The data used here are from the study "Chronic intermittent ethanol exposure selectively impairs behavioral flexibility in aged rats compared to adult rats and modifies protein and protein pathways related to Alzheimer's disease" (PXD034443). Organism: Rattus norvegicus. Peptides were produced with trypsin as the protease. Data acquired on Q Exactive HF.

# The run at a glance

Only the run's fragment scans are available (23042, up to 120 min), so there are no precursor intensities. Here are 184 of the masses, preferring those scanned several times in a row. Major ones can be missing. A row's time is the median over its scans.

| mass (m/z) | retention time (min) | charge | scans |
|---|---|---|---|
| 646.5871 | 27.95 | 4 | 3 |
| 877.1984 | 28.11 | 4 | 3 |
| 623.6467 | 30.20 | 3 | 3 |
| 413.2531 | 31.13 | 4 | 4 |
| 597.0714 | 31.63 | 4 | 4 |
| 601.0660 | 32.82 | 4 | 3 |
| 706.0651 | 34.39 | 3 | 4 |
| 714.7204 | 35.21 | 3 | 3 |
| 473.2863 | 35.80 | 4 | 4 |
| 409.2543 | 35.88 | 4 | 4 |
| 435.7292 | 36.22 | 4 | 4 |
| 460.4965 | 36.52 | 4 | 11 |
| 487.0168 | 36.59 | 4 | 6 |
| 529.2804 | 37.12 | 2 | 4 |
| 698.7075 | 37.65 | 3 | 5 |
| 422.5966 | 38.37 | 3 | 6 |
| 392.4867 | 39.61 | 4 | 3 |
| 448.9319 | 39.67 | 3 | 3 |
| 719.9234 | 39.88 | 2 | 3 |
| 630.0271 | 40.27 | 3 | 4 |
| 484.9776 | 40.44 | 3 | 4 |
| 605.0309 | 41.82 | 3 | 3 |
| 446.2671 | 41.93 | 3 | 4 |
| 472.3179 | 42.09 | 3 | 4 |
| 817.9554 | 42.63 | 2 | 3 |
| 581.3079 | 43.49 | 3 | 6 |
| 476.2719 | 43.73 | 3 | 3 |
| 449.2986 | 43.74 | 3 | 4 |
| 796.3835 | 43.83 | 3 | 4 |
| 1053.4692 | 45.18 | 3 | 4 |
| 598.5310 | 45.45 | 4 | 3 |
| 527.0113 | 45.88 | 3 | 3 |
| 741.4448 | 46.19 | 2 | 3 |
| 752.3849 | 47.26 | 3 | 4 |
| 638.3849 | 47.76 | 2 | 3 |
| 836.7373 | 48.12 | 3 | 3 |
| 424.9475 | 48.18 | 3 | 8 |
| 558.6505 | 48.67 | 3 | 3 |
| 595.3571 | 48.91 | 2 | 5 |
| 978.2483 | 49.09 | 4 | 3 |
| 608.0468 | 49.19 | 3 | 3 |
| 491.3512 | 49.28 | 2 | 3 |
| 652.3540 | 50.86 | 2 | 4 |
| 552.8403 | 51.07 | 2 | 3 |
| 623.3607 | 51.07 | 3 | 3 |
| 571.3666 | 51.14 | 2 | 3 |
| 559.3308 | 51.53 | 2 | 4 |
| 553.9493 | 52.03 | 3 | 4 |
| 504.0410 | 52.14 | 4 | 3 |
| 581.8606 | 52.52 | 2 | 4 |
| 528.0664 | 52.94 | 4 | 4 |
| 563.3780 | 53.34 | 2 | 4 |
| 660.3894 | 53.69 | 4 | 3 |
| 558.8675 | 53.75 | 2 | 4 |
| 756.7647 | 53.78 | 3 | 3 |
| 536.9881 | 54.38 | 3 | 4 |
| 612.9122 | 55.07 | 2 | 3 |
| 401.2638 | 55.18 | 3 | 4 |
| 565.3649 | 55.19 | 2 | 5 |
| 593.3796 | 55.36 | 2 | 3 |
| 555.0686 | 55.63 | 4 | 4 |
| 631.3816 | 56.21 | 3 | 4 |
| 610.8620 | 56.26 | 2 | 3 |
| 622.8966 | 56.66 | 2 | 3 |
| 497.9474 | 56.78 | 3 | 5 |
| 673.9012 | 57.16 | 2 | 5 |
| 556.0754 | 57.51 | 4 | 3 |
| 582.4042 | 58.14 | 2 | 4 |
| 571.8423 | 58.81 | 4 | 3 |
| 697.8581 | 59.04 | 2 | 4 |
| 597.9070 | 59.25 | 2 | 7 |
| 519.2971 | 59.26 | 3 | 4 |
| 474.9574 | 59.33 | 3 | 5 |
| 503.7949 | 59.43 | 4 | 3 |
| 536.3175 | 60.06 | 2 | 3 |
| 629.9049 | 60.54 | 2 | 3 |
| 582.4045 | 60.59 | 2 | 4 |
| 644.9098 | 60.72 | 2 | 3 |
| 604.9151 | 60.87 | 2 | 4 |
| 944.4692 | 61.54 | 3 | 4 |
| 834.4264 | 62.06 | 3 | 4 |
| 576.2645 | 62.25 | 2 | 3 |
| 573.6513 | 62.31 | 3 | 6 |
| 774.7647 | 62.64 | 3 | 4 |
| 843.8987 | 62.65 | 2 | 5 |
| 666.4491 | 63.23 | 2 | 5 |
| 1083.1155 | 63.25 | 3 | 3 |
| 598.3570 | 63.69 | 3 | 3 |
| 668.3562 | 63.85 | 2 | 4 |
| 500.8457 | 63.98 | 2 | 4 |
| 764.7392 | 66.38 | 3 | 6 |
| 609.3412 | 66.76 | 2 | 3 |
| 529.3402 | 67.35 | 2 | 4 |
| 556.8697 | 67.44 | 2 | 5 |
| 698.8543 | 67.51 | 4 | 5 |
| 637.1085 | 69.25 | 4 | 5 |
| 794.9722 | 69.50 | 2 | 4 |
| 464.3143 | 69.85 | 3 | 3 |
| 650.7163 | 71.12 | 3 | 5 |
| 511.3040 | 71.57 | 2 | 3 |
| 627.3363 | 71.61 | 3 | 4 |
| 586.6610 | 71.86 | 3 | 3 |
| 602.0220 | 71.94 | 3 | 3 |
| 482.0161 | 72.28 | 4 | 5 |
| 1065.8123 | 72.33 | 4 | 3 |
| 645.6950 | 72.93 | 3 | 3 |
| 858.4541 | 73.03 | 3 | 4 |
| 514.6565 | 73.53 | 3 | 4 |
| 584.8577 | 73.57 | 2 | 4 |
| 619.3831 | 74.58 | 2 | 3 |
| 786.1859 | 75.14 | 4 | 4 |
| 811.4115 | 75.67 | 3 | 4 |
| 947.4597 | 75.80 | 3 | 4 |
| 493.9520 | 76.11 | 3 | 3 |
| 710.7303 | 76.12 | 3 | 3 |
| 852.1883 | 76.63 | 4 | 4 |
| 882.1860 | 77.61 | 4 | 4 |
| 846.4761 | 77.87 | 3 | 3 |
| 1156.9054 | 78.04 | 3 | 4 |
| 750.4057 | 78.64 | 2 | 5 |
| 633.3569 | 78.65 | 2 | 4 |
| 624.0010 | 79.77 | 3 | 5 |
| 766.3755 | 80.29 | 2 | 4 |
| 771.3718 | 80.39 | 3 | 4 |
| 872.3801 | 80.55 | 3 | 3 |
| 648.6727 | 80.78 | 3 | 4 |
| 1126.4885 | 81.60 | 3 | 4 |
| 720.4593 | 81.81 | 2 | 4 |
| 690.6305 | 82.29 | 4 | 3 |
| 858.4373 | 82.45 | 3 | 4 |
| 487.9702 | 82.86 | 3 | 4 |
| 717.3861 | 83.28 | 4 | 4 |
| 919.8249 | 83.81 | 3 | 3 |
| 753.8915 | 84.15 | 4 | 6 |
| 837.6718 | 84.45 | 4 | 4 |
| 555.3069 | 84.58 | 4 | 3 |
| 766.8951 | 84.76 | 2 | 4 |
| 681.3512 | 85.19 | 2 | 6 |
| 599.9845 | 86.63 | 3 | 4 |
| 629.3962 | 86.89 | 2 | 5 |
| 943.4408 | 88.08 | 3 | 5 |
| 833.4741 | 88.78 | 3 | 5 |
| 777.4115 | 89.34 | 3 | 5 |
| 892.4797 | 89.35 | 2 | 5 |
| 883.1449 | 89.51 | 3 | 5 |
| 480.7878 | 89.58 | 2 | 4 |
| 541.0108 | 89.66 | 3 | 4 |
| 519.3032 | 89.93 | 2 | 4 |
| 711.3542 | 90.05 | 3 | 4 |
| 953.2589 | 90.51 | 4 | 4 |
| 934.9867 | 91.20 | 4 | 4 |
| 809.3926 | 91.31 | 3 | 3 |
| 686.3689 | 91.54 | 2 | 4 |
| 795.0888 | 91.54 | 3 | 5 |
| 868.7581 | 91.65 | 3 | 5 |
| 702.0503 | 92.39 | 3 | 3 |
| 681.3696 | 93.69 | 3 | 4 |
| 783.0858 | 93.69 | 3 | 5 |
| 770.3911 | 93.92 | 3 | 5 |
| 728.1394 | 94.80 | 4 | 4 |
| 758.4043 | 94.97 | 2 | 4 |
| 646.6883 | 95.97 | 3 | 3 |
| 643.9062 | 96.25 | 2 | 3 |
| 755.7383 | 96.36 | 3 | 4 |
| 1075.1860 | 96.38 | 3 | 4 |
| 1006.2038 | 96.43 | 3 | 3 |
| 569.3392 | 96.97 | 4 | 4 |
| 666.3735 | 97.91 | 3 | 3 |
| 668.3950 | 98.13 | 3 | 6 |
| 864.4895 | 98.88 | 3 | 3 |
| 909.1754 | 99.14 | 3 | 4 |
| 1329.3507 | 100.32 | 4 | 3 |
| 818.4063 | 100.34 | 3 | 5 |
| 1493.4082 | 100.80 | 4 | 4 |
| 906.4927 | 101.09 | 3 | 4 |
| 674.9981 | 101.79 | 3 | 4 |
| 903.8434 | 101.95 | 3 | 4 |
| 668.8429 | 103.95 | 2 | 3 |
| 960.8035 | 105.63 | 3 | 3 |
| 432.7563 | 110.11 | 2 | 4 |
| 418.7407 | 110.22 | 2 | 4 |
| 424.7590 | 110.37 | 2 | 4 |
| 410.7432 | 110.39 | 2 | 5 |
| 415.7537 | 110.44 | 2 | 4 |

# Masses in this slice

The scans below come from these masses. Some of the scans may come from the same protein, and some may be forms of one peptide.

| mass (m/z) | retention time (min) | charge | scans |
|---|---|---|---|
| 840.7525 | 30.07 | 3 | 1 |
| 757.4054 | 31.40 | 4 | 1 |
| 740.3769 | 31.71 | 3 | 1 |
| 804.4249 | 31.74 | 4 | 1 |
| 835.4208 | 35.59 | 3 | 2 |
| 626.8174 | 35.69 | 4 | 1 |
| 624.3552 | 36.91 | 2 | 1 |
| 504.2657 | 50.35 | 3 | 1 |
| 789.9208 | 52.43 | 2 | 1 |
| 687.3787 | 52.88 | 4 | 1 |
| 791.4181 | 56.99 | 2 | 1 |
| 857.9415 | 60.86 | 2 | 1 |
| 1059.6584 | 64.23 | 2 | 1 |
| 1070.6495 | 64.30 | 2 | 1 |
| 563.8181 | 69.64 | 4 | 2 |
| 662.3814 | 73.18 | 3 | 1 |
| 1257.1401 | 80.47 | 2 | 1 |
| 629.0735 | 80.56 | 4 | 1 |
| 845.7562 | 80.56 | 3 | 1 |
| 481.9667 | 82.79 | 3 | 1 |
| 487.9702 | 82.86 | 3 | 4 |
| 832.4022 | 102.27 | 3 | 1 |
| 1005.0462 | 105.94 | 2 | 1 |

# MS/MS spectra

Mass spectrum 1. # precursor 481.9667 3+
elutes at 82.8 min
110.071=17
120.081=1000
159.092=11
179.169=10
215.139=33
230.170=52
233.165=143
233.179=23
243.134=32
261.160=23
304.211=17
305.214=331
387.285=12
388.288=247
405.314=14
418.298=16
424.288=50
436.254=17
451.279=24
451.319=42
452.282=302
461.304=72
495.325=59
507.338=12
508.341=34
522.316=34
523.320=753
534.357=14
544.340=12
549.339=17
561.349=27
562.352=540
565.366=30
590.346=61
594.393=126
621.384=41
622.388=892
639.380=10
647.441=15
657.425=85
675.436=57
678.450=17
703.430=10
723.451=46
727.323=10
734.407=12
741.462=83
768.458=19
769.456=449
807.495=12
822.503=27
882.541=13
Interpreted peaks: y1+ = 451.319, y2+ = 562.352, y3+ = 675.436, y4+ = 822.503, b1+ = 452.282, b2+ = 523.320, b3+ = 622.388, b4+ = 769.456, b5+ = 882.541, y2-H2O+ = 544.340, y3-H2O+ = 657.425, a1+ = 424.288, a2+ = 495.325, a3+ = 594.393, a4+ = 741.462, internal FI-CO = 233.165, internal FI = 261.160, F immonium = 120.081, cleaved tag = 305.214
Candidate: [+304.2071]-FAVFIE[-18.0106]K[+304.2071] [probable, 90%]

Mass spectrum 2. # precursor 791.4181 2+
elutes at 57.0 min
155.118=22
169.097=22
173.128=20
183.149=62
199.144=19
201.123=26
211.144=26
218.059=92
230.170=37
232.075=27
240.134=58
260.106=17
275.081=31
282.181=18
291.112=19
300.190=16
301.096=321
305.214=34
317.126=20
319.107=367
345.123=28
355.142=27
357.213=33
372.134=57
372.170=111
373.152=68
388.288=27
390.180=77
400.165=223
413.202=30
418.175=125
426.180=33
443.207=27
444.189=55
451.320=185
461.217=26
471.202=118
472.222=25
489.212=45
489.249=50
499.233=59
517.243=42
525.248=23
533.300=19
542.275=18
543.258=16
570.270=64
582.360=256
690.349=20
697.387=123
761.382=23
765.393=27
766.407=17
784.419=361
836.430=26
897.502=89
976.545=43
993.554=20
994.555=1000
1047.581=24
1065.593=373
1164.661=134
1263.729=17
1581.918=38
Interpreted peaks: y1+ = 451.320, y2+ = 582.360, y3+ = 697.387, y4+ = 784.419, y5+ = 897.502, y6+ = 994.555, y7+ = 1065.593, y7++ = 533.300, y8+ = 1164.661, y9+ = 1263.729, b2+ = 218.059, b3+ = 319.107, b4+ = 418.175, b5+ = 517.243, y4-H2O+ = 766.407, y6-H2O+ = 976.545, y7-H2O+ = 1047.581, b3-H2O+ = 301.096, b4-H2O+ = 400.165, b5-H2O+ = 499.233, b6-H2O+ = 570.270, a3+ = 291.112, a4+ = 390.180, a5+ = 489.249, internal AP = 169.097, internal TV-CO = 173.128, internal PI-CO = 183.149, internal VV = 199.144, internal TV = 201.123, internal PI = 211.144, internal API = 282.181, internal TVV = 300.190, internal GTVV = 357.213, internal PISD = 413.202, cleaved tag = 305.214
Candidate: C[+57.0215]GTVVAPISDMK[+304.2071] [confident, 99%]

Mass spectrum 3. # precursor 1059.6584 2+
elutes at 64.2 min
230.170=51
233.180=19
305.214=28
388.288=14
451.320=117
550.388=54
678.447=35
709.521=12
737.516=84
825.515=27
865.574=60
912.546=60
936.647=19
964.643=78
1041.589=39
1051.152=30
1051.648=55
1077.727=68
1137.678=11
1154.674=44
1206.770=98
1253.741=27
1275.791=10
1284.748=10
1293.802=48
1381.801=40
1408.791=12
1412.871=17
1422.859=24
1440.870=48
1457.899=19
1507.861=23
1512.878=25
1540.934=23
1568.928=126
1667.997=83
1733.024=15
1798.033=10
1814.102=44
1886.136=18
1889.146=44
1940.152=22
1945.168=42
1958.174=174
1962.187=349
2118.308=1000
Interpreted peaks: y1+ = 451.320, y2+ = 550.388, y3+ = 678.447, y4+ = 825.515, y5+ = 912.546, y6+ = 1041.589, y7+ = 1154.674, y8+ = 1253.741, y9+ = 1381.801, b1+ = 737.516, b2+ = 865.574, b3+ = 964.643, b4+ = 1077.727, b5+ = 1206.770, b6+ = 1293.802, b7+ = 1440.870, b8+ = 1568.928, b9+ = 1667.997, b6-H2O+ = 1275.791, b7-H2O+ = 1422.859, a1+ = 709.521, a3+ = 936.647, a7+ = 1412.871, a8+ = 1540.934, prec-NH3++ = 1051.152, prec+ = 2118.308, cleaved tag = 305.214, prec-NH3++ 13C = 1051.648
Candidate: [+304.2071]-K[+304.2071]QVLESFQVK[+304.2071] [confident, 99%]

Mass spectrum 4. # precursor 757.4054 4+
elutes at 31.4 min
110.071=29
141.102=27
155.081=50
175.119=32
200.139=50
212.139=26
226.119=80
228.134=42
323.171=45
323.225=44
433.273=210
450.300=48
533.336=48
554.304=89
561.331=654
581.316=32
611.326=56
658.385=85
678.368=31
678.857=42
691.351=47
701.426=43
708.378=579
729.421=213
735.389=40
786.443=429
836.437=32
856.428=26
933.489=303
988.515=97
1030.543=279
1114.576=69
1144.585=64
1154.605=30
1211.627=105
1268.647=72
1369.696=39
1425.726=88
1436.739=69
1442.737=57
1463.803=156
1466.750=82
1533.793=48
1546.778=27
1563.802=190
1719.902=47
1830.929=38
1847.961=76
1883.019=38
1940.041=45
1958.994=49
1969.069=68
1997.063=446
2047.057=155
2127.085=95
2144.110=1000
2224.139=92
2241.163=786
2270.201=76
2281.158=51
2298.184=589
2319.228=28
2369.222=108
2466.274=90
Interpreted peaks: y1+ = 175.119, y5+ = 554.304, y6+ = 611.326, y7+ = 708.378, y8+ = 836.437, y9+ = 933.489, y10+ = 1030.543, y12+ = 1144.585, y14+ = 1369.696, y15+ = 1466.750, y16+ = 1563.802, y17+ = 1719.902, y18+ = 1847.961, y19++ = 988.515, y20+ = 2047.057, y21+ = 2144.110, y22+ = 2241.163, y23+ = 2298.184, y24+ = 2369.222, y25+ = 2466.274, b1+ = 433.273, b2+ = 561.331, b3+ = 658.385, b4+ = 729.421, b5+ = 786.443, b11+ = 1463.803, b15+ = 1883.019, b16+ = 1940.041, b17+ = 1997.063, b20+ = 2319.228, y7-NH3+ = 691.351, y16-NH3+ = 1546.778, y18-NH3+ = 1830.929, y19-NH3+ = 1958.994, y21-NH3+ = 2127.085, y22-NH3+ = 2224.139, y23-NH3+ = 2281.158, a2+ = 533.336, a4+ = 701.426, a17+ = 1969.069, internal GP = 155.081, internal QP = 226.119, internal PPQ = 323.171, internal PAQQR = 581.316, internal PPAQQR = 678.368
Candidate: [+304.2071]-QQPAGPPAQQRPPPQGGPPQPGPGPQR [confident, 99%]

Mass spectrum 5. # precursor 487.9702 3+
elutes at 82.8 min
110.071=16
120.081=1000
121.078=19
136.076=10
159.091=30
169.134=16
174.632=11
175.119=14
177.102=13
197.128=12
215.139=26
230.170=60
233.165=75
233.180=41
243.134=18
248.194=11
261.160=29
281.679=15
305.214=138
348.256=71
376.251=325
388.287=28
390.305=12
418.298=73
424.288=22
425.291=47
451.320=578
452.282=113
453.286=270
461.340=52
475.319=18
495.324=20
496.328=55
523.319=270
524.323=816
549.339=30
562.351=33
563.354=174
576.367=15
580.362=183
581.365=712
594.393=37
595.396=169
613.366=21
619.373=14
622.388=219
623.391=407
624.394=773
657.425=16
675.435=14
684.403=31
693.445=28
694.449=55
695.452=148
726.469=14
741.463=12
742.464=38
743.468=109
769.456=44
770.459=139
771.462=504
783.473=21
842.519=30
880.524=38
Relative to scan 1, the neutral mass is about 18.01 Da heavier. Recurring here: scan 1's b1+, b2+, b3+, b4+ and y1+. Shifted by that mass: scan 1's y2+ to 580.362, y3+ to 693.445.
Interpreted peaks: y1+ = 451.320, y2+ = 580.362, y3+ = 693.445, b1+ = 452.282, b2+ = 523.319, b3+ = 622.388, b4+ = 769.456, y2-H2O+ = 562.351, y2-H2O++ = 281.679, y3-H2O+ = 675.435, a1+ = 424.288, a2+ = 495.324, a3+ = 594.393, a4+ = 741.463, F immonium = 120.081, cleaved tag = 305.214
Candidate: [+304.2071]-FAVFIEK[+304.2071] [confident, 99%]

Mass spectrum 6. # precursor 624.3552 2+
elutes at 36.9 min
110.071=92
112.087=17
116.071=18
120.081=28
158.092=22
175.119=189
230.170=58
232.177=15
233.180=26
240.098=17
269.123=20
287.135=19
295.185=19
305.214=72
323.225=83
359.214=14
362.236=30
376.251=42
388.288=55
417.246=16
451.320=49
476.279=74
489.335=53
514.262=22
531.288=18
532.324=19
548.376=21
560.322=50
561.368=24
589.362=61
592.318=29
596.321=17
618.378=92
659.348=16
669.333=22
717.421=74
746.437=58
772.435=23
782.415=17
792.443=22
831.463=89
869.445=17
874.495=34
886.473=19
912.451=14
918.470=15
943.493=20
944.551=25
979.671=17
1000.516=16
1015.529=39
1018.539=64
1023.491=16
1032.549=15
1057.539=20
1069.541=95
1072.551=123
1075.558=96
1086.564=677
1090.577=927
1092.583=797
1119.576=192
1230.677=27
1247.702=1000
Interpreted peaks: y1+ = 175.119, y3+ = 417.246, y4+ = 531.288, y5+ = 659.348, y6+ = 772.435, y7+ = 886.473, b1+ = 362.236, b2+ = 476.279, b3+ = 589.362, b4+ = 717.421, b5+ = 831.463, b6+ = 944.551, y1-NH3+ = 158.092, y2-NH3+ = 287.135, y4-NH3+ = 514.262, y7-NH3+ = 869.445, a3+ = 561.368, prec+ = 1247.702, R-NH3 immonium = 112.087, cleaved tag = 305.214
Candidate: [+304.2071]-GNLQNLER [probable, 90%]

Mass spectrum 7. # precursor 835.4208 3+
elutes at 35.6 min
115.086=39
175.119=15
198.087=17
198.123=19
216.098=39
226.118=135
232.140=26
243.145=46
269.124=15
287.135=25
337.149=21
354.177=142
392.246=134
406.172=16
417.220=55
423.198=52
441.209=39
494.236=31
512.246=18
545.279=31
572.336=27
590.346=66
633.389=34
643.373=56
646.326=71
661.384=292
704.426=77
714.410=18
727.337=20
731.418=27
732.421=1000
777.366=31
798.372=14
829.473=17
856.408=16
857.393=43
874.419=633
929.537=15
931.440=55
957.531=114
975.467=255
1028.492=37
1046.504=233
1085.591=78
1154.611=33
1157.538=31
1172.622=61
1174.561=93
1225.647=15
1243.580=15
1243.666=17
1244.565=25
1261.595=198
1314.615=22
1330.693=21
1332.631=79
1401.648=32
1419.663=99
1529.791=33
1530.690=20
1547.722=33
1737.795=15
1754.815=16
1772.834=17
Interpreted peaks: y1+ = 175.119, y2+ = 232.140, y4+ = 417.220, y5+ = 545.279, y6+ = 646.326, y7+ = 777.366, y8+ = 874.419, y9+ = 975.467, y10+ = 1046.504, y11+ = 1174.561, y12+ = 1261.595, y13+ = 1332.631, y14+ = 1419.663, y15+ = 1547.722, y17+ = 1772.834, b1+ = 392.246, b3+ = 590.346, b4+ = 661.384, b5+ = 732.421, b6+ = 829.473, b7+ = 957.531, b8+ = 1085.591, b9+ = 1172.622, b10+ = 1243.666, b11+ = 1330.693, b13+ = 1529.791, y8-H2O+ = 856.408, y8-NH3+ = 857.393, y10-H2O+ = 1028.492, y11-NH3+ = 1157.538, y12-H2O+ = 1243.580, y12-NH3+ = 1244.565, y13-H2O+ = 1314.615, y14-H2O+ = 1401.648, y15-NH3+ = 1530.690, y17-H2O+ = 1754.815, b3-H2O+ = 572.336, b4-H2O+ = 643.373, b5-H2O+ = 714.410, b9-H2O+ = 1154.611, b10-H2O+ = 1225.647, a4+ = 633.389, a5+ = 704.426, a7+ = 929.537, internal QS-H2O = 198.087, internal PQ-CO = 198.123, internal QS = 216.098, internal PQ = 226.118, internal QSA-H2O = 269.124, internal QSA = 287.135, internal PQQ = 354.177, internal PQQS = 441.209, internal PQQSA = 512.246
Candidate: [+304.2071]-SPTAAPQQSASQATPMTQGQGR [confident, 99%]

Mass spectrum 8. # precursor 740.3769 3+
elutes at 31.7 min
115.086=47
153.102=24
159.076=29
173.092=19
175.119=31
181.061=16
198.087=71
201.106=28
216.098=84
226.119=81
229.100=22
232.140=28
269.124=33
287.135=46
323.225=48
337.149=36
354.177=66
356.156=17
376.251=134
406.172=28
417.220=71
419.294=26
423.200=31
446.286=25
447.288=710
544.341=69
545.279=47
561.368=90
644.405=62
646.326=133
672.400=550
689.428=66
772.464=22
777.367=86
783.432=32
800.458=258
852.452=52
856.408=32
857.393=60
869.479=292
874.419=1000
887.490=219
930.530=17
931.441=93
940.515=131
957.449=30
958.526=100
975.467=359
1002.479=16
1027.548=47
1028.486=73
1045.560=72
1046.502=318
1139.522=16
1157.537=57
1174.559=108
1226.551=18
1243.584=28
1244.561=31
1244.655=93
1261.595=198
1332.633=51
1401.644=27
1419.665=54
Compared with scan 7, the neutral mass is about 285.13 Da lighter. The peaks in common include scan 7's y7+, y8+, y9+, y10+, y11+, y12+, y13+ and y14+. Shifted by that mass: scan 7's b4+ to 376.251 (b1+ here), b5+ to 447.288 (b2+ here), b6+ to 544.341 (b3+ here), b7+ to 672.400 (b4+ here), b8+ to 800.458 (b5+ here).
Interpreted peaks: y1+ = 175.119, y2+ = 232.140, y4+ = 417.220, y5+ = 545.279, y6+ = 646.326, y7+ = 777.367, y8+ = 874.419, y9+ = 975.467, y10+ = 1046.502, y11+ = 1174.559, y12+ = 1261.595, y13+ = 1332.633, y14+ = 1419.665, b1+ = 376.251, b2+ = 447.288, b3+ = 544.341, b4+ = 672.400, b5+ = 800.458, b6+ = 887.490, b7+ = 958.526, b8+ = 1045.560, b10+ = 1244.655, y8-H2O+ = 856.408, y8-NH3+ = 857.393, y9-H2O+ = 957.449, y10-H2O+ = 1028.486, y11-NH3+ = 1157.537, y12-H2O+ = 1243.584, y12-NH3+ = 1244.561, y14-H2O+ = 1401.644, b5-NH3+ = 783.432, b6-H2O+ = 869.479, b7-H2O+ = 940.515, b8-H2O+ = 1027.548, a2+ = 419.294, a4+ = 644.405, a5+ = 772.464, a7+ = 930.530, internal SA = 159.076, internal AT = 173.092, internal QS-H2O = 198.087, internal PM-CO = 201.106, internal QS = 216.098, internal PQ = 226.119, internal PM = 229.100, internal QSA-H2O = 269.124, internal QSA = 287.135, internal PQQ = 354.177
Candidate: [+304.2071]-AAPQQSASQATPMTQGQGR [confident, 99%]

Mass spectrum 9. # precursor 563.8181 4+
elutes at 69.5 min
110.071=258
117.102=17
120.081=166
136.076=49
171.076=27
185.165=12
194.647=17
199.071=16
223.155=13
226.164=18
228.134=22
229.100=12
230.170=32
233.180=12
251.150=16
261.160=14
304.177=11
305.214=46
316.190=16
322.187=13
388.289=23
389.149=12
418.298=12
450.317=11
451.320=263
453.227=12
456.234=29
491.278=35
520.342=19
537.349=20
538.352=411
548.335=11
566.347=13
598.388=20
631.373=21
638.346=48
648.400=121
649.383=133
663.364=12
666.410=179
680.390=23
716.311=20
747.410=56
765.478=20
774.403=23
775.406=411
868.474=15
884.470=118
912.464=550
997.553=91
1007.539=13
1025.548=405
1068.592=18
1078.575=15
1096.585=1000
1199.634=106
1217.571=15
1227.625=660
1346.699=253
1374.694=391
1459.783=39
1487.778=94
Interpreted peaks: y1+ = 451.320, y1++ = 226.164, y2+ = 538.352, y3+ = 666.410, y4+ = 765.478, b2+ = 491.278, b3+ = 638.346, b4+ = 775.406, b5+ = 912.464, b6+ = 1025.548, b7+ = 1096.585, b8+ = 1227.625, b9+ = 1374.694, b10+ = 1487.778, y2-H2O+ = 520.342, y3-H2O+ = 648.400, y3-NH3+ = 649.383, b6-H2O+ = 1007.539, b7-H2O+ = 1078.575, a4+ = 747.410, a5+ = 884.470, a6+ = 997.553, a7+ = 1068.592, a8+ = 1199.634, a9+ = 1346.699, a10+ = 1459.783, internal HI-CO = 223.155, internal VQ = 228.134, internal HI = 251.150, internal FL = 261.160, internal HIA = 322.187, internal HIAM = 453.227, H immonium = 110.071, F immonium = 120.081, cleaved tag = 305.214
Candidate: [+304.2071]-GEFHHIAMFLVQSK[+304.2071] [confident, 99%]

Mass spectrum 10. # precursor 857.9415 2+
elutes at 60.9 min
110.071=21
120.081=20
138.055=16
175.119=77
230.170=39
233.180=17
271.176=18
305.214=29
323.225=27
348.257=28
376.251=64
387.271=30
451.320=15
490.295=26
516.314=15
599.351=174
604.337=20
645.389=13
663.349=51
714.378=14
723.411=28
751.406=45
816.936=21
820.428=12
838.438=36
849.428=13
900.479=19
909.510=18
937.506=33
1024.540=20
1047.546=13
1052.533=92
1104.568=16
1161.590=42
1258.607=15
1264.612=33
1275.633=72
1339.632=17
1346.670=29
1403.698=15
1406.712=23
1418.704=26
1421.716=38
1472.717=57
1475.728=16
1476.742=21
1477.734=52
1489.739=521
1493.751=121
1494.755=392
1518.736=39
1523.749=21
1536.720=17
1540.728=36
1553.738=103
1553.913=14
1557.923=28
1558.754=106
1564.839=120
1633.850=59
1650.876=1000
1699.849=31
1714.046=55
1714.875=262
Interpreted peaks: y1+ = 175.119, y3+ = 387.271, y4+ = 516.314, y5+ = 663.349, y12+ = 1339.632, b1+ = 376.251, b2+ = 490.295, b4+ = 604.337, b5+ = 751.406, b6+ = 838.438, b7+ = 937.506, b8+ = 1052.533, y2-NH3+ = 271.176, y5-CH4SO+ = 599.351, y6-CH4SO+ = 714.378, y8-CH4SO+ = 900.479, y9-CH4SO+ = 1047.546, y10-CH4SO+ = 1104.568, y11-CH4SO+ = 1161.590, y12-CH4SO+ = 1275.633, b6-H2O+ = 820.428, b10-CH4SO+ = 1264.612, b12-NH3+ = 1523.749, a1+ = 348.257, a5+ = 723.411, a7+ = 909.510, a8+ = 1024.540, prec-NH3++ = 849.428, prec+ = 1714.875, F immonium = 120.081, cleaved tag = 305.214
Candidate: [+304.2071]-ANGGFSVDM[+15.9949]EVLR [probable, 90%]

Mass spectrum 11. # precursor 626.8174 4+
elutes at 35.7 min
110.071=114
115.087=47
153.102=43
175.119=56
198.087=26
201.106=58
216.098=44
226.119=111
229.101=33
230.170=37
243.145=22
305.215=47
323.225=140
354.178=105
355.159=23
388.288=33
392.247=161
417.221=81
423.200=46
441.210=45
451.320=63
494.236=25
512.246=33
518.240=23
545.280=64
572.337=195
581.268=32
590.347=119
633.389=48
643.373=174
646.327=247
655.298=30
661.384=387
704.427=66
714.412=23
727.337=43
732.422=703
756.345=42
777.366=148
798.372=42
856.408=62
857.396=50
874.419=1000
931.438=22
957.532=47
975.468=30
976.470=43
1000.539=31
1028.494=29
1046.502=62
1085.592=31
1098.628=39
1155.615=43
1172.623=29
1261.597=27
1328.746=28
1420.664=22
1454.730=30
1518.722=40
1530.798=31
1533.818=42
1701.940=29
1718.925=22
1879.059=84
Same neutral mass as scan 7, at another charge and at about the same time. Recurring here: that scan's y4+, y5+, y6+, y7+, y8+, y9+, y10+ and y12+.
Interpreted peaks: y1+ = 175.119, y4+ = 417.221, y5+ = 545.280, y6+ = 646.327, y7+ = 777.366, y8+ = 874.419, y9+ = 975.468, y10+ = 1046.502, y12+ = 1261.597, b1+ = 392.247, b3+ = 590.347, b4+ = 661.384, b5+ = 732.422, b7+ = 957.532, b8+ = 1085.592, b9+ = 1172.623, y8-H2O+ = 856.408, y8-NH3+ = 857.396, y10-H2O+ = 1028.494, b3-H2O+ = 572.337, b4-H2O+ = 643.373, b5-H2O+ = 714.412, a4+ = 633.389, a5+ = 704.427, internal QS-H2O = 198.087, internal PM-CO = 201.106, internal QS = 216.098, internal PQ = 226.119, internal PM = 229.101, internal PQQ = 354.178, internal PQQS = 441.210, internal PQQSA = 512.246, cleaved tag = 305.215
Candidate: [+304.2071]-SPTAAPQQSASQATPMTQGQGR [confident, 99%]

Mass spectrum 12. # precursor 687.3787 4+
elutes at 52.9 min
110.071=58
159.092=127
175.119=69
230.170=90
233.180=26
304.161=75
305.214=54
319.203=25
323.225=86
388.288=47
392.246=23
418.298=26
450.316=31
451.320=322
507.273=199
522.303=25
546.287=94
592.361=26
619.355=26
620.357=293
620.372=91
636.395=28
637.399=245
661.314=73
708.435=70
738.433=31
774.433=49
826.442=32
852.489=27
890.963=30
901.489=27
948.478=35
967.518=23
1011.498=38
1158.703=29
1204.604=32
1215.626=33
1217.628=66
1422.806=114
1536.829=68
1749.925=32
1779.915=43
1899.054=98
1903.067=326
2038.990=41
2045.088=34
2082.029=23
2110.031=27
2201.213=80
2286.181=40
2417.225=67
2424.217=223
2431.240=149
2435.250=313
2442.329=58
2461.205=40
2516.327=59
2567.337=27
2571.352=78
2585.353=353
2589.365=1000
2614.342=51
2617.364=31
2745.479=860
Interpreted peaks: y1+ = 175.119, y2+ = 304.161, y4+ = 546.287, y5+ = 661.314, b1+ = 418.298, b11+ = 2201.213, cleaved tag = 305.214
Candidate: [+304.2071]-LK[+304.2071]ETAEEEK[+304.2071]DDLEER [probable, 90%]

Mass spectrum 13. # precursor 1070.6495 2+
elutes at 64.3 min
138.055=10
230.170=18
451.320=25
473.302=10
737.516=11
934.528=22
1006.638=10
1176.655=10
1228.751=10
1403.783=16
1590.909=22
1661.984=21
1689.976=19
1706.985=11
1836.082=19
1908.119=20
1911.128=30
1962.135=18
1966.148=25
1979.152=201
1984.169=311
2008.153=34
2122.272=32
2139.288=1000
Interpreted peaks: y1+ = 451.320, y7+ = 1176.655, y9+ = 1403.783, b1+ = 737.516, b5+ = 1228.751, b8+ = 1590.909, b9+ = 1689.976, a9+ = 1661.984
Candidate: [+304.2071]-K[+304.2071]QVLESFQVK[+304.2071] + a sodium ion in place of a proton (+21.982 Da) (site open) [possible, 40%]

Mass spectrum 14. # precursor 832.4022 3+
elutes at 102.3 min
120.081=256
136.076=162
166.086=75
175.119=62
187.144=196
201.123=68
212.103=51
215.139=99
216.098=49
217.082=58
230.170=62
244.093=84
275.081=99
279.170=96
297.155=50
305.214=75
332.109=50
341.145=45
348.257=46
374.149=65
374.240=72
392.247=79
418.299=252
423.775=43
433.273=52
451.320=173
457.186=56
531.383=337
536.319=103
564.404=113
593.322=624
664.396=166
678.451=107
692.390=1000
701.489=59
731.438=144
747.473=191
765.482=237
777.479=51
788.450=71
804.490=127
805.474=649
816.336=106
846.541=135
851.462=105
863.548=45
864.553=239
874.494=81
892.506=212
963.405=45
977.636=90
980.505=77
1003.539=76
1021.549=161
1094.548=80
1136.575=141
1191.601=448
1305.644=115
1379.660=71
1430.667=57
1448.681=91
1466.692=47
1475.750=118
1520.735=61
Interpreted peaks: y1+ = 166.086, y2+ = 279.170, b1+ = 392.247, b3+ = 593.322, b4+ = 692.390, b5+ = 805.474, b6+ = 892.506, b7+ = 1021.549, b8+ = 1136.575, b10+ = 1379.660, b11+ = 1466.692, b5-NH3+ = 788.450, b6-H2O+ = 874.494, b7-H2O+ = 1003.539, b11-H2O+ = 1448.681, a4+ = 664.396, a5+ = 777.479, internal TL-CO = 187.144, internal LS = 201.123, internal TL = 215.139, internal DQ-CO = 216.098, internal SE = 217.082, internal DQ = 244.093, internal C[+57.0215]N = 275.081, internal SED = 332.109, internal C[+57.0215]NV = 374.149, F immonium = 120.081, Y immonium = 136.076, cleaved tag = 305.214
Candidate: [+304.2071]-SSNVLSEDQDSYLC[+57.0215]NVTLF [probable, 95%]

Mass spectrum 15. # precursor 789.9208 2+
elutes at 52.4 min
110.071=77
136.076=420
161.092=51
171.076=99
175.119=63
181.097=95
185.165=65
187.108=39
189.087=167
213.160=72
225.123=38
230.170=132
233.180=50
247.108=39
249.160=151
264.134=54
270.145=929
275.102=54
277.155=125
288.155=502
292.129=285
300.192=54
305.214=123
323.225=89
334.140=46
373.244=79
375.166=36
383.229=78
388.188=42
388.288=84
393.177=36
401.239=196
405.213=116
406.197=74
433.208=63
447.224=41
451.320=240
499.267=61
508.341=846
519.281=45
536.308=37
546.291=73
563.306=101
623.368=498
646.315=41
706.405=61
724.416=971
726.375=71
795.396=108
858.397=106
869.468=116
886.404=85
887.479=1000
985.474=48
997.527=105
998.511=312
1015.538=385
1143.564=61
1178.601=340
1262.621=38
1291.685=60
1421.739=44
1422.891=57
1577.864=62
Interpreted peaks: y1+ = 451.320, y2+ = 508.341, y3+ = 623.368, y4+ = 724.416, y5+ = 887.479, y6+ = 1015.538, y7+ = 1178.601, y8+ = 1291.685, b2+ = 189.087, b3+ = 288.155, b4+ = 401.239, y4-H2O+ = 706.405, y5-H2O+ = 869.468, y6-H2O+ = 997.527, y6-NH3+ = 998.511, y6-H2O++ = 499.267, b2-H2O+ = 171.076, b3-H2O+ = 270.145, b4-H2O+ = 383.229, b5-H2O+ = 546.291, a2+ = 161.092, a4+ = 373.244, internal VL-CO = 185.165, internal SV = 187.108, internal VL = 213.160, internal LY-CO = 249.160, internal YQ-CO = 264.134, internal LY = 277.155, internal YQ = 292.129, internal SVL = 300.192, internal QYT-H2O = 375.166, internal QYT = 393.177, internal LYQ = 405.213, Y immonium = 136.076, cleaved tag = 305.214
Candidate: TSVLYQYTDGK[+304.2071] [confident, 99%]

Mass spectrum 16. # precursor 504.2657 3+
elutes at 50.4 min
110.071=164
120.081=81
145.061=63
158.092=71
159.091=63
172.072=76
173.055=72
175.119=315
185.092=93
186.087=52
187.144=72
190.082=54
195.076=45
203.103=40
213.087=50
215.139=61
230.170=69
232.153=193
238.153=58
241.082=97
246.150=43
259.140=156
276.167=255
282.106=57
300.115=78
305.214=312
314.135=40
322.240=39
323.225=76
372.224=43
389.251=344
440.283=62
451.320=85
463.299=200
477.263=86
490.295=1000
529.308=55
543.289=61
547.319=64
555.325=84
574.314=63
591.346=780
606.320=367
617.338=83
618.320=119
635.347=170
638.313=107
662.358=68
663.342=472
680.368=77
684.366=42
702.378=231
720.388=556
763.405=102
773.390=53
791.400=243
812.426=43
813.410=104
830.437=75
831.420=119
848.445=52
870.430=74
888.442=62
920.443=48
Interpreted peaks: y1+ = 175.119, y2+ = 276.167, y3+ = 389.251, y4+ = 490.295, y5+ = 591.346, y6+ = 720.388, y7+ = 848.445, b2+ = 606.320, b3+ = 663.342, b4+ = 791.400, b5+ = 920.443, y1-NH3+ = 158.092, y2-NH3+ = 259.140, y3-NH3+ = 372.224, y5-NH3+ = 574.314, y6-H2O+ = 702.378, y7-H2O+ = 830.437, y7-NH3+ = 831.420, y8-NH3+ = 888.442, b4-H2O+ = 773.390, a1+ = 463.299, a3+ = 635.347, a4+ = 763.405, internal DG-CO = 145.061, internal DG = 173.055, internal TT-H2O = 185.092, internal GQ = 186.087, internal TL-CO = 187.144, internal TT = 203.103, internal TL = 215.139, W immonium = 159.091, cleaved tag = 305.214
Candidate: [+304.2071]-WDGQETTLTR [confident, 99%]

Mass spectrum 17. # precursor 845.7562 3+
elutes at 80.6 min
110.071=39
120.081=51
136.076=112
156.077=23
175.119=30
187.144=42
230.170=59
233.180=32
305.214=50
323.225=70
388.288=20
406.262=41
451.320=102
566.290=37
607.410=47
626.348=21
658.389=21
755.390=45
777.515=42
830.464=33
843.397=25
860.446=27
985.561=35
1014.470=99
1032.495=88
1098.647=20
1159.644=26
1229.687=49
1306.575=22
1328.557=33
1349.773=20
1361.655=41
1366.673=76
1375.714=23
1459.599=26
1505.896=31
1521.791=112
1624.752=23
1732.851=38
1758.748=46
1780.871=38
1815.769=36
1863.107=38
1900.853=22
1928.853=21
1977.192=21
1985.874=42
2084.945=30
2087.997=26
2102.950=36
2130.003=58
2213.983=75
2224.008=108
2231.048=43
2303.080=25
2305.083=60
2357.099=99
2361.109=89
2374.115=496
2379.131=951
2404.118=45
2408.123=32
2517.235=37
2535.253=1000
Interpreted peaks: none
Candidate: not identified

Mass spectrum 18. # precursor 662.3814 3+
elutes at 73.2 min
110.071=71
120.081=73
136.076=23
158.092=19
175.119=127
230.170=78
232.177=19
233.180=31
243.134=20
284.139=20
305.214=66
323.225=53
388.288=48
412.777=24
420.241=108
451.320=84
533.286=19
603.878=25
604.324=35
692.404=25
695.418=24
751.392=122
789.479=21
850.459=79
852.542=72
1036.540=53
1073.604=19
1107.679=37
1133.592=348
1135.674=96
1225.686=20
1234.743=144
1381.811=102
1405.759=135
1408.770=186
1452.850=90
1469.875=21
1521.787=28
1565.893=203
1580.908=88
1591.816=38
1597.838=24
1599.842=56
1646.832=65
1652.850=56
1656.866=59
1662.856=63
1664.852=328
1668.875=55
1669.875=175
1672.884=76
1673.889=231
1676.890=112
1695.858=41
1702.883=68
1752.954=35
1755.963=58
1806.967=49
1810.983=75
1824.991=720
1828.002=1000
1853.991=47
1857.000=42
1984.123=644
Interpreted peaks: y1+ = 175.119, y4+ = 533.286, y5+ = 604.324, y6+ = 751.392, y7+ = 850.459, y8+ = 1036.540, y9+ = 1133.592, y10+ = 1565.893, b1+ = 420.241, b2+ = 852.542, b4+ = 1135.674, b5+ = 1234.743, b6+ = 1381.811, b7+ = 1452.850, b8+ = 1580.908, y1-NH3+ = 158.092, a4+ = 1107.679, F immonium = 120.081, cleaved tag = 305.214
Candidate: [+304.2071]-DK[+304.2071]PWVFAQMVR [confident, 99%]

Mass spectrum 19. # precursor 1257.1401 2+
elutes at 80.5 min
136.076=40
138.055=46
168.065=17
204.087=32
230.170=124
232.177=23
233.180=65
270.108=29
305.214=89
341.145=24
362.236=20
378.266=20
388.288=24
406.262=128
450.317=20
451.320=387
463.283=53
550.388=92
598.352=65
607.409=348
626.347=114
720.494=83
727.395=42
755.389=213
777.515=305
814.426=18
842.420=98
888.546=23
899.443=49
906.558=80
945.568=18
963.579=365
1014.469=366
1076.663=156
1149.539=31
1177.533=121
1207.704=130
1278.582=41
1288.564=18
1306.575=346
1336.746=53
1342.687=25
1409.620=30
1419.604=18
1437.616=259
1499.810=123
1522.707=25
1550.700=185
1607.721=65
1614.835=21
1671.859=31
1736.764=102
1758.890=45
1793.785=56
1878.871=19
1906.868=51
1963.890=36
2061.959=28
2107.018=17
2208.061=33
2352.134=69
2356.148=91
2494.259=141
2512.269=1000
Interpreted peaks: y1+ = 451.320, y2+ = 550.388, y3+ = 607.409, y4+ = 720.494, y5+ = 777.515, y6+ = 906.558, y7+ = 963.579, y8+ = 1076.663, y9+ = 1207.704, y10+ = 1336.746, y11+ = 1499.810, y12+ = 1614.835, y13+ = 1671.859, y14+ = 1758.890, b1+ = 406.262, b2+ = 463.283, b3+ = 626.347, b4+ = 755.389, b5+ = 842.420, b6+ = 899.443, b7+ = 1014.469, b8+ = 1177.533, b9+ = 1306.575, b10+ = 1437.616, b11+ = 1550.700, b12+ = 1607.721, b13+ = 1736.764, b14+ = 1793.785, b15+ = 1906.868, b16+ = 1963.890, y6-H2O+ = 888.546, y7-H2O+ = 945.568, b9-H2O+ = 1288.564, b10-H2O+ = 1419.604, a1+ = 378.266, a3+ = 598.352, a4+ = 727.395, a5+ = 814.426, a8+ = 1149.539, a9+ = 1278.582, a10+ = 1409.620, a11+ = 1522.707, a15+ = 1878.871, Y immonium = 136.076, cleaved tag = 305.214
Candidate: [+304.2071]-TGYESGDYEMLGEGLGVK[+304.2071] [confident, 99%]

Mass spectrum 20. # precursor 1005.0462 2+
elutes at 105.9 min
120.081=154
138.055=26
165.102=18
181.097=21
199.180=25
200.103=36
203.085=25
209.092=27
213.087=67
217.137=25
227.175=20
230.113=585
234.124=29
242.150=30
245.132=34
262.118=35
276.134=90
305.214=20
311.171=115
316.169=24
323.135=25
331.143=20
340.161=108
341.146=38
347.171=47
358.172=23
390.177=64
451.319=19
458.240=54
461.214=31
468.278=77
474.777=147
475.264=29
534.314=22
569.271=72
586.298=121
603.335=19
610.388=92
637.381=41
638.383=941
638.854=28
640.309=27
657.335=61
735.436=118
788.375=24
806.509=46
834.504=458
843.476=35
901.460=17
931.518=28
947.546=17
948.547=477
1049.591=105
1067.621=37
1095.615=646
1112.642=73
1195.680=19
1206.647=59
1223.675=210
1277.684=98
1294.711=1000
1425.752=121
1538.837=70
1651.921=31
Interpreted peaks: y2+ = 230.113, y3+ = 358.172, b1+ = 468.278, b3+ = 638.383, b4+ = 735.436, b5+ = 834.504, b6+ = 948.547, b7+ = 1095.615, b8+ = 1223.675, b9+ = 1294.711, b10+ = 1425.752, b11+ = 1538.837, b12+ = 1651.921, y2-NH3+ = 213.087, y3-H2O+ = 340.161, y3-NH3+ = 341.146, b6-NH3+ = 931.518, b8-NH3+ = 1206.647, b9-NH3+ = 1277.684, a3+ = 610.388, a5+ = 806.509, a7+ = 1067.621, a8+ = 1195.680, internal LL-CO = 199.180, internal QA = 200.103, internal AM = 203.085, internal ML-CO = 217.137, internal LL = 227.175, internal NF-CO = 234.124, internal LQ = 242.150, internal ML = 245.132, internal NF = 262.118, internal FQ = 276.134, internal PVN = 311.171, internal AML = 316.169, internal QAM = 331.143, internal FQA = 347.171, internal NFQ = 390.177, internal PVNF = 458.240, internal NFQA = 461.214, internal PVNFQ = 586.298, internal PVNFQA = 657.335, F immonium = 120.081, cleaved tag = 305.214
Candidate: [+304.2071]-YGLPVNFQAMLLQPN [confident, 99%]

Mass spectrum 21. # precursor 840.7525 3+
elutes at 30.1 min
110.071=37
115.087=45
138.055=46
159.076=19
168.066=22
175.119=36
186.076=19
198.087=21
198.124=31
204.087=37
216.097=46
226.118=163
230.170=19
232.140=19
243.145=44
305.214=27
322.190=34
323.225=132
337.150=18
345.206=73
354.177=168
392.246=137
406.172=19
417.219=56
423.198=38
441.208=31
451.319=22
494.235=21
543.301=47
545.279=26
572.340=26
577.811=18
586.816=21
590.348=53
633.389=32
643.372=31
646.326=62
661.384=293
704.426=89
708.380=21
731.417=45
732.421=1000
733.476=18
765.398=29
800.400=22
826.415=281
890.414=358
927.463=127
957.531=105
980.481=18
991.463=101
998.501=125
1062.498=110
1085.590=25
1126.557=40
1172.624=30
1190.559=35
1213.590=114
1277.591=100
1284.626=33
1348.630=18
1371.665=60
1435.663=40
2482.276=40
Against scan 7, this peptide measures about 16.00 Da heavier. The peaks in common include that scan's b7+, b8+, b9+, y1+, y2+, y4+, y5+ and y6+. Moved by the same mass: that scan's y8+ to 890.414, y9+ to 991.463, y10+ to 1062.498, y11+ to 1190.559, y12+ to 1277.591.
Interpreted peaks: y1+ = 175.119, y2+ = 232.140, y4+ = 417.219, y5+ = 545.279, y6+ = 646.326, y8+ = 890.414, y9+ = 991.463, y10+ = 1062.498, y11+ = 1190.559, y12+ = 1277.591, y13+ = 1348.630, y14+ = 1435.663, b1+ = 392.246, b3+ = 590.348, b4+ = 661.384, b5+ = 732.421, b7+ = 957.531, b8+ = 1085.590, b9+ = 1172.624, y8-CH4SO+ = 826.415, y9-CH4SO+ = 927.463, y10-CH4SO+ = 998.501, y11-CH4SO+ = 1126.557, y12-CH4SO+ = 1213.590, y13-CH4SO+ = 1284.626, y14-CH4SO+ = 1371.665, b3-H2O+ = 572.340, b4-H2O+ = 643.372, a4+ = 633.389, a5+ = 704.426, internal SA = 159.076, internal QS-H2O = 198.087, internal PQ-CO = 198.124, internal QS = 216.097, internal PQ = 226.118, internal PQQ = 354.177, internal PQQS = 441.208, cleaved tag = 305.214
Candidate: [+304.2071]-SPTAAPQQSASQATPM[+15.9949]TQGQGR [likely, 80%]; else [+304.2071]-SPTAAPQQSASQATP[+15.9949]MTQGQGR [unlikely, 20%]
Same sequence; the site is what is uncertain.

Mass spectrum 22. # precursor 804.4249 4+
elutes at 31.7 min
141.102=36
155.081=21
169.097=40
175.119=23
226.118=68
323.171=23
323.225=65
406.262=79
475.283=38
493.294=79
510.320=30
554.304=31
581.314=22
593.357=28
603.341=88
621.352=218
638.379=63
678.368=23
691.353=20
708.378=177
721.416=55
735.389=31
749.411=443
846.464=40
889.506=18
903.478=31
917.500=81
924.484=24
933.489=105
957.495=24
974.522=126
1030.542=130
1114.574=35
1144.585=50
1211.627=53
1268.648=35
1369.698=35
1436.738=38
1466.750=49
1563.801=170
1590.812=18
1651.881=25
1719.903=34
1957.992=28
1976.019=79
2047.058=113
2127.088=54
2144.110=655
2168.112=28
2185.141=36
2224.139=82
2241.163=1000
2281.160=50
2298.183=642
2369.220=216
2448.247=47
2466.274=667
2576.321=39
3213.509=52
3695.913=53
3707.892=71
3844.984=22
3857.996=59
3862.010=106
Relative to scan 4, the neutral mass is about 188.08 Da heavier. Recurring here: scan 4's y16+, y17+, y20+, y21+, y22+, y23+, y24+ and y25+. Moved by the same mass: that scan's b1+ to 621.352 (b3+ here), b2+ to 749.411 (b4+ here), b3+ to 846.464 (b5+ here), b4+ to 917.500 (b6+ here), b5+ to 974.522 (b7+ here).
Interpreted peaks: y1+ = 175.119, y5+ = 554.304, y7+ = 708.378, y9+ = 933.489, y10+ = 1030.542, y12+ = 1144.585, y14+ = 1369.698, y15+ = 1466.750, y16+ = 1563.801, y17+ = 1719.903, y18++ = 924.484, y19+ = 1976.019, y20+ = 2047.058, y21+ = 2144.110, y22+ = 2241.163, y23+ = 2298.183, y24+ = 2369.220, y25+ = 2466.274, b1+ = 406.262, b2+ = 493.294, b3+ = 621.352, b4+ = 749.411, b5+ = 846.464, b6+ = 917.500, b7+ = 974.522, b13+ = 1651.881, b19+ = 2185.141, y7-NH3+ = 691.353, y21-NH3+ = 2127.088, y22-NH3+ = 2224.139, y23-NH3+ = 2281.160, b2-H2O+ = 475.283, b3-H2O+ = 603.341, b7-NH3+ = 957.495, b19-NH3+ = 2168.112, a3+ = 593.357, a4+ = 721.416, a6+ = 889.506, internal PA-CO = 141.102, internal GP = 155.081, internal PA = 169.097, internal QP = 226.118, internal PPQ = 323.171, internal PAQQR = 581.314, internal PPAQQR = 678.368
Candidate: [+304.2071]-TSQQPAGPPAQQRPPPQGGPPQPGPGPQR [confident, 99%]

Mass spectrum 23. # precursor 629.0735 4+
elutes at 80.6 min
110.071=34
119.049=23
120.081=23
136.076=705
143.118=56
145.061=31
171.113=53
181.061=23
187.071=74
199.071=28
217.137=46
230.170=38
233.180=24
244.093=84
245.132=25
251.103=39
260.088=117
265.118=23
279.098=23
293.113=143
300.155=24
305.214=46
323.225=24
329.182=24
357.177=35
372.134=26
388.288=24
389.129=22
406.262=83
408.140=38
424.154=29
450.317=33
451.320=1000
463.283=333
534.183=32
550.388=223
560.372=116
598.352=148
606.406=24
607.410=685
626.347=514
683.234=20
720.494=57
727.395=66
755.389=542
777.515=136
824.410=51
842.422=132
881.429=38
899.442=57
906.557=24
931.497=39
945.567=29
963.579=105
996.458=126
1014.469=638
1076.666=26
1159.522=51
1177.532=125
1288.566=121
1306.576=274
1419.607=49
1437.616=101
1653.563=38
Same neutral mass as scan 19, in a different charge state and at about the same time. Recurring here: that scan's y1+, y2+, y3+, y4+, y5+, y6+, y7+ and y8+.
Interpreted peaks: y1+ = 451.320, y2+ = 550.388, y3+ = 607.410, y4+ = 720.494, y5+ = 777.515, y6+ = 906.557, y7+ = 963.579, y8+ = 1076.666, b1+ = 406.262, b2+ = 463.283, b3+ = 626.347, b4+ = 755.389, b5+ = 842.422, b6+ = 899.442, b7+ = 1014.469, b8+ = 1177.532, b9+ = 1306.576, b10+ = 1437.616, y7-H2O+ = 945.567, b5-H2O+ = 824.410, b6-H2O+ = 881.429, b7-H2O+ = 996.458, b8-H2O+ = 1159.522, b9-H2O+ = 1288.566, b10-H2O+ = 1419.607, a3+ = 598.352, a4+ = 727.395, internal LG-CO = 143.118, internal SG = 145.061, internal LG = 171.113, internal GE = 187.071, internal ML-CO = 217.137, internal GEG = 244.093, internal ML = 245.132, internal DY-CO = 251.103, internal SGD = 260.088, internal YE-CO = 265.118, internal DY = 279.098, internal YE = 293.113, internal LGE = 300.155, internal LGEG = 357.177, internal ESGD = 389.129, internal DYE = 408.140, internal YEM = 424.154, Y immonium = 136.076, cleaved tag = 305.214
Candidate: [+304.2071]-TGYESGDYEMLGEGLGVK[+304.2071] [confident, 99%]

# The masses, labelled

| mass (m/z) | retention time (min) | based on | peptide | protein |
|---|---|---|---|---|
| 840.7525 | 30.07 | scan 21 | [+304.2071]-SPTAAPQQSASQATPM[+15.9949]TQGQGR (site uncertain) | Syn1 |
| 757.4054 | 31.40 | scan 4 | [+304.2071]-QQPAGPPAQQRPPPQGGPPQPGPGPQR | Syn1 |
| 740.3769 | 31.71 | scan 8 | [+304.2071]-AAPQQSASQATPMTQGQGR | Syn1 |
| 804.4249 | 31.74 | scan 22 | [+304.2071]-TSQQPAGPPAQQRPPPQGGPPQPGPGPQR | Syn1 |
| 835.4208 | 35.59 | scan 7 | [+304.2071]-SPTAAPQQSASQATPMTQGQGR | Syn1 |
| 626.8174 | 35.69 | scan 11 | [+304.2071]-SPTAAPQQSASQATPMTQGQGR | Syn1 |
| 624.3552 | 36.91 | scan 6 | [+304.2071]-GNLQNLER | Atp6v1c1 |
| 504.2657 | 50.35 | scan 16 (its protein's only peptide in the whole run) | [+304.2071]-WDGQETTLTR | Fabp3 (rests on one peptide) |
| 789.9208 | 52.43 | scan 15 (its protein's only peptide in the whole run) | TSVLYQYTDGK[+304.2071] | Rab27a (rests on one peptide) |
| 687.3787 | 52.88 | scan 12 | [+304.2071]-LK[+304.2071]ETAEEEK[+304.2071]DDLEER | Golgb1 |
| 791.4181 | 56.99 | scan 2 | C[+57.0215]GTVVAPISDMK[+304.2071] | Dpp10 |
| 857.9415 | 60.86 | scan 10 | [+304.2071]-ANGGFSVDM[+15.9949]EVLR | Syn1 |
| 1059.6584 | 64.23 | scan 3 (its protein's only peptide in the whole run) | [+304.2071]-K[+304.2071]QVLESFQVK[+304.2071] | Cd9 (rests on one peptide) |
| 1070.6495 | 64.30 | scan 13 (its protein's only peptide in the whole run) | [+304.2071]-K[+304.2071]QVLESFQVK[+304.2071] with a sodium ion in place of a proton (+21.982 Da) (unlocalised) (only a guess) | Cd9, if the peptide is right (rests on one peptide) |
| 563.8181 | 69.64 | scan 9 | [+304.2071]-GEFHHIAMFLVQSK[+304.2071] | Dpp10 |
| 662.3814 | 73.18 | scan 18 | [+304.2071]-DK[+304.2071]PWVFAQMVR | Syn1 |
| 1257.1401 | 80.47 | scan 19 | [+304.2071]-TGYESGDYEMLGEGLGVK[+304.2071] | Dctn2 |
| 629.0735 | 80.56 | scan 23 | [+304.2071]-TGYESGDYEMLGEGLGVK[+304.2071] | Dctn2 |
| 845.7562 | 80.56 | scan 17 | unknown | - |
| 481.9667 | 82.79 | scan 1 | [+304.2071]-FAVFIE[-18.0106]K[+304.2071] | Ina |
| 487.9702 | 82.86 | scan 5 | [+304.2071]-FAVFIEK[+304.2071] | Ina |
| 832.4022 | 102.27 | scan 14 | [+304.2071]-SSNVLSEDQDSYLC[+57.0215]NVTLF | Atp6v1c1 |
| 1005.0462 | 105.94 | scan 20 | [+304.2071]-YGLPVNFQAMLLQPN | Atp6v1c1 |

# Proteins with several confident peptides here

- Scans 2 and 9: 2 peptides of Inactive dipeptidyl peptidase 10 (Dpp10, Q6Q629). These scans cover residues 396-409 and 670-681 of its 796 residues.
- Scans 4, 7, 8, 10, 11, 18, 21 and 22: 6 peptides of Synapsin-1 (Syn1, P09951). These scans cover residues 157-169, 224-234, 446-474 and 508-529 of its 704 residues.
- Scans 6, 14 and 20: 3 peptides of V-type proton ATPase subunit C 1 (Atp6v1c1, Q5FVI6). These scans cover residues 148-155, 212-230 and 310-324 of its 382 residues.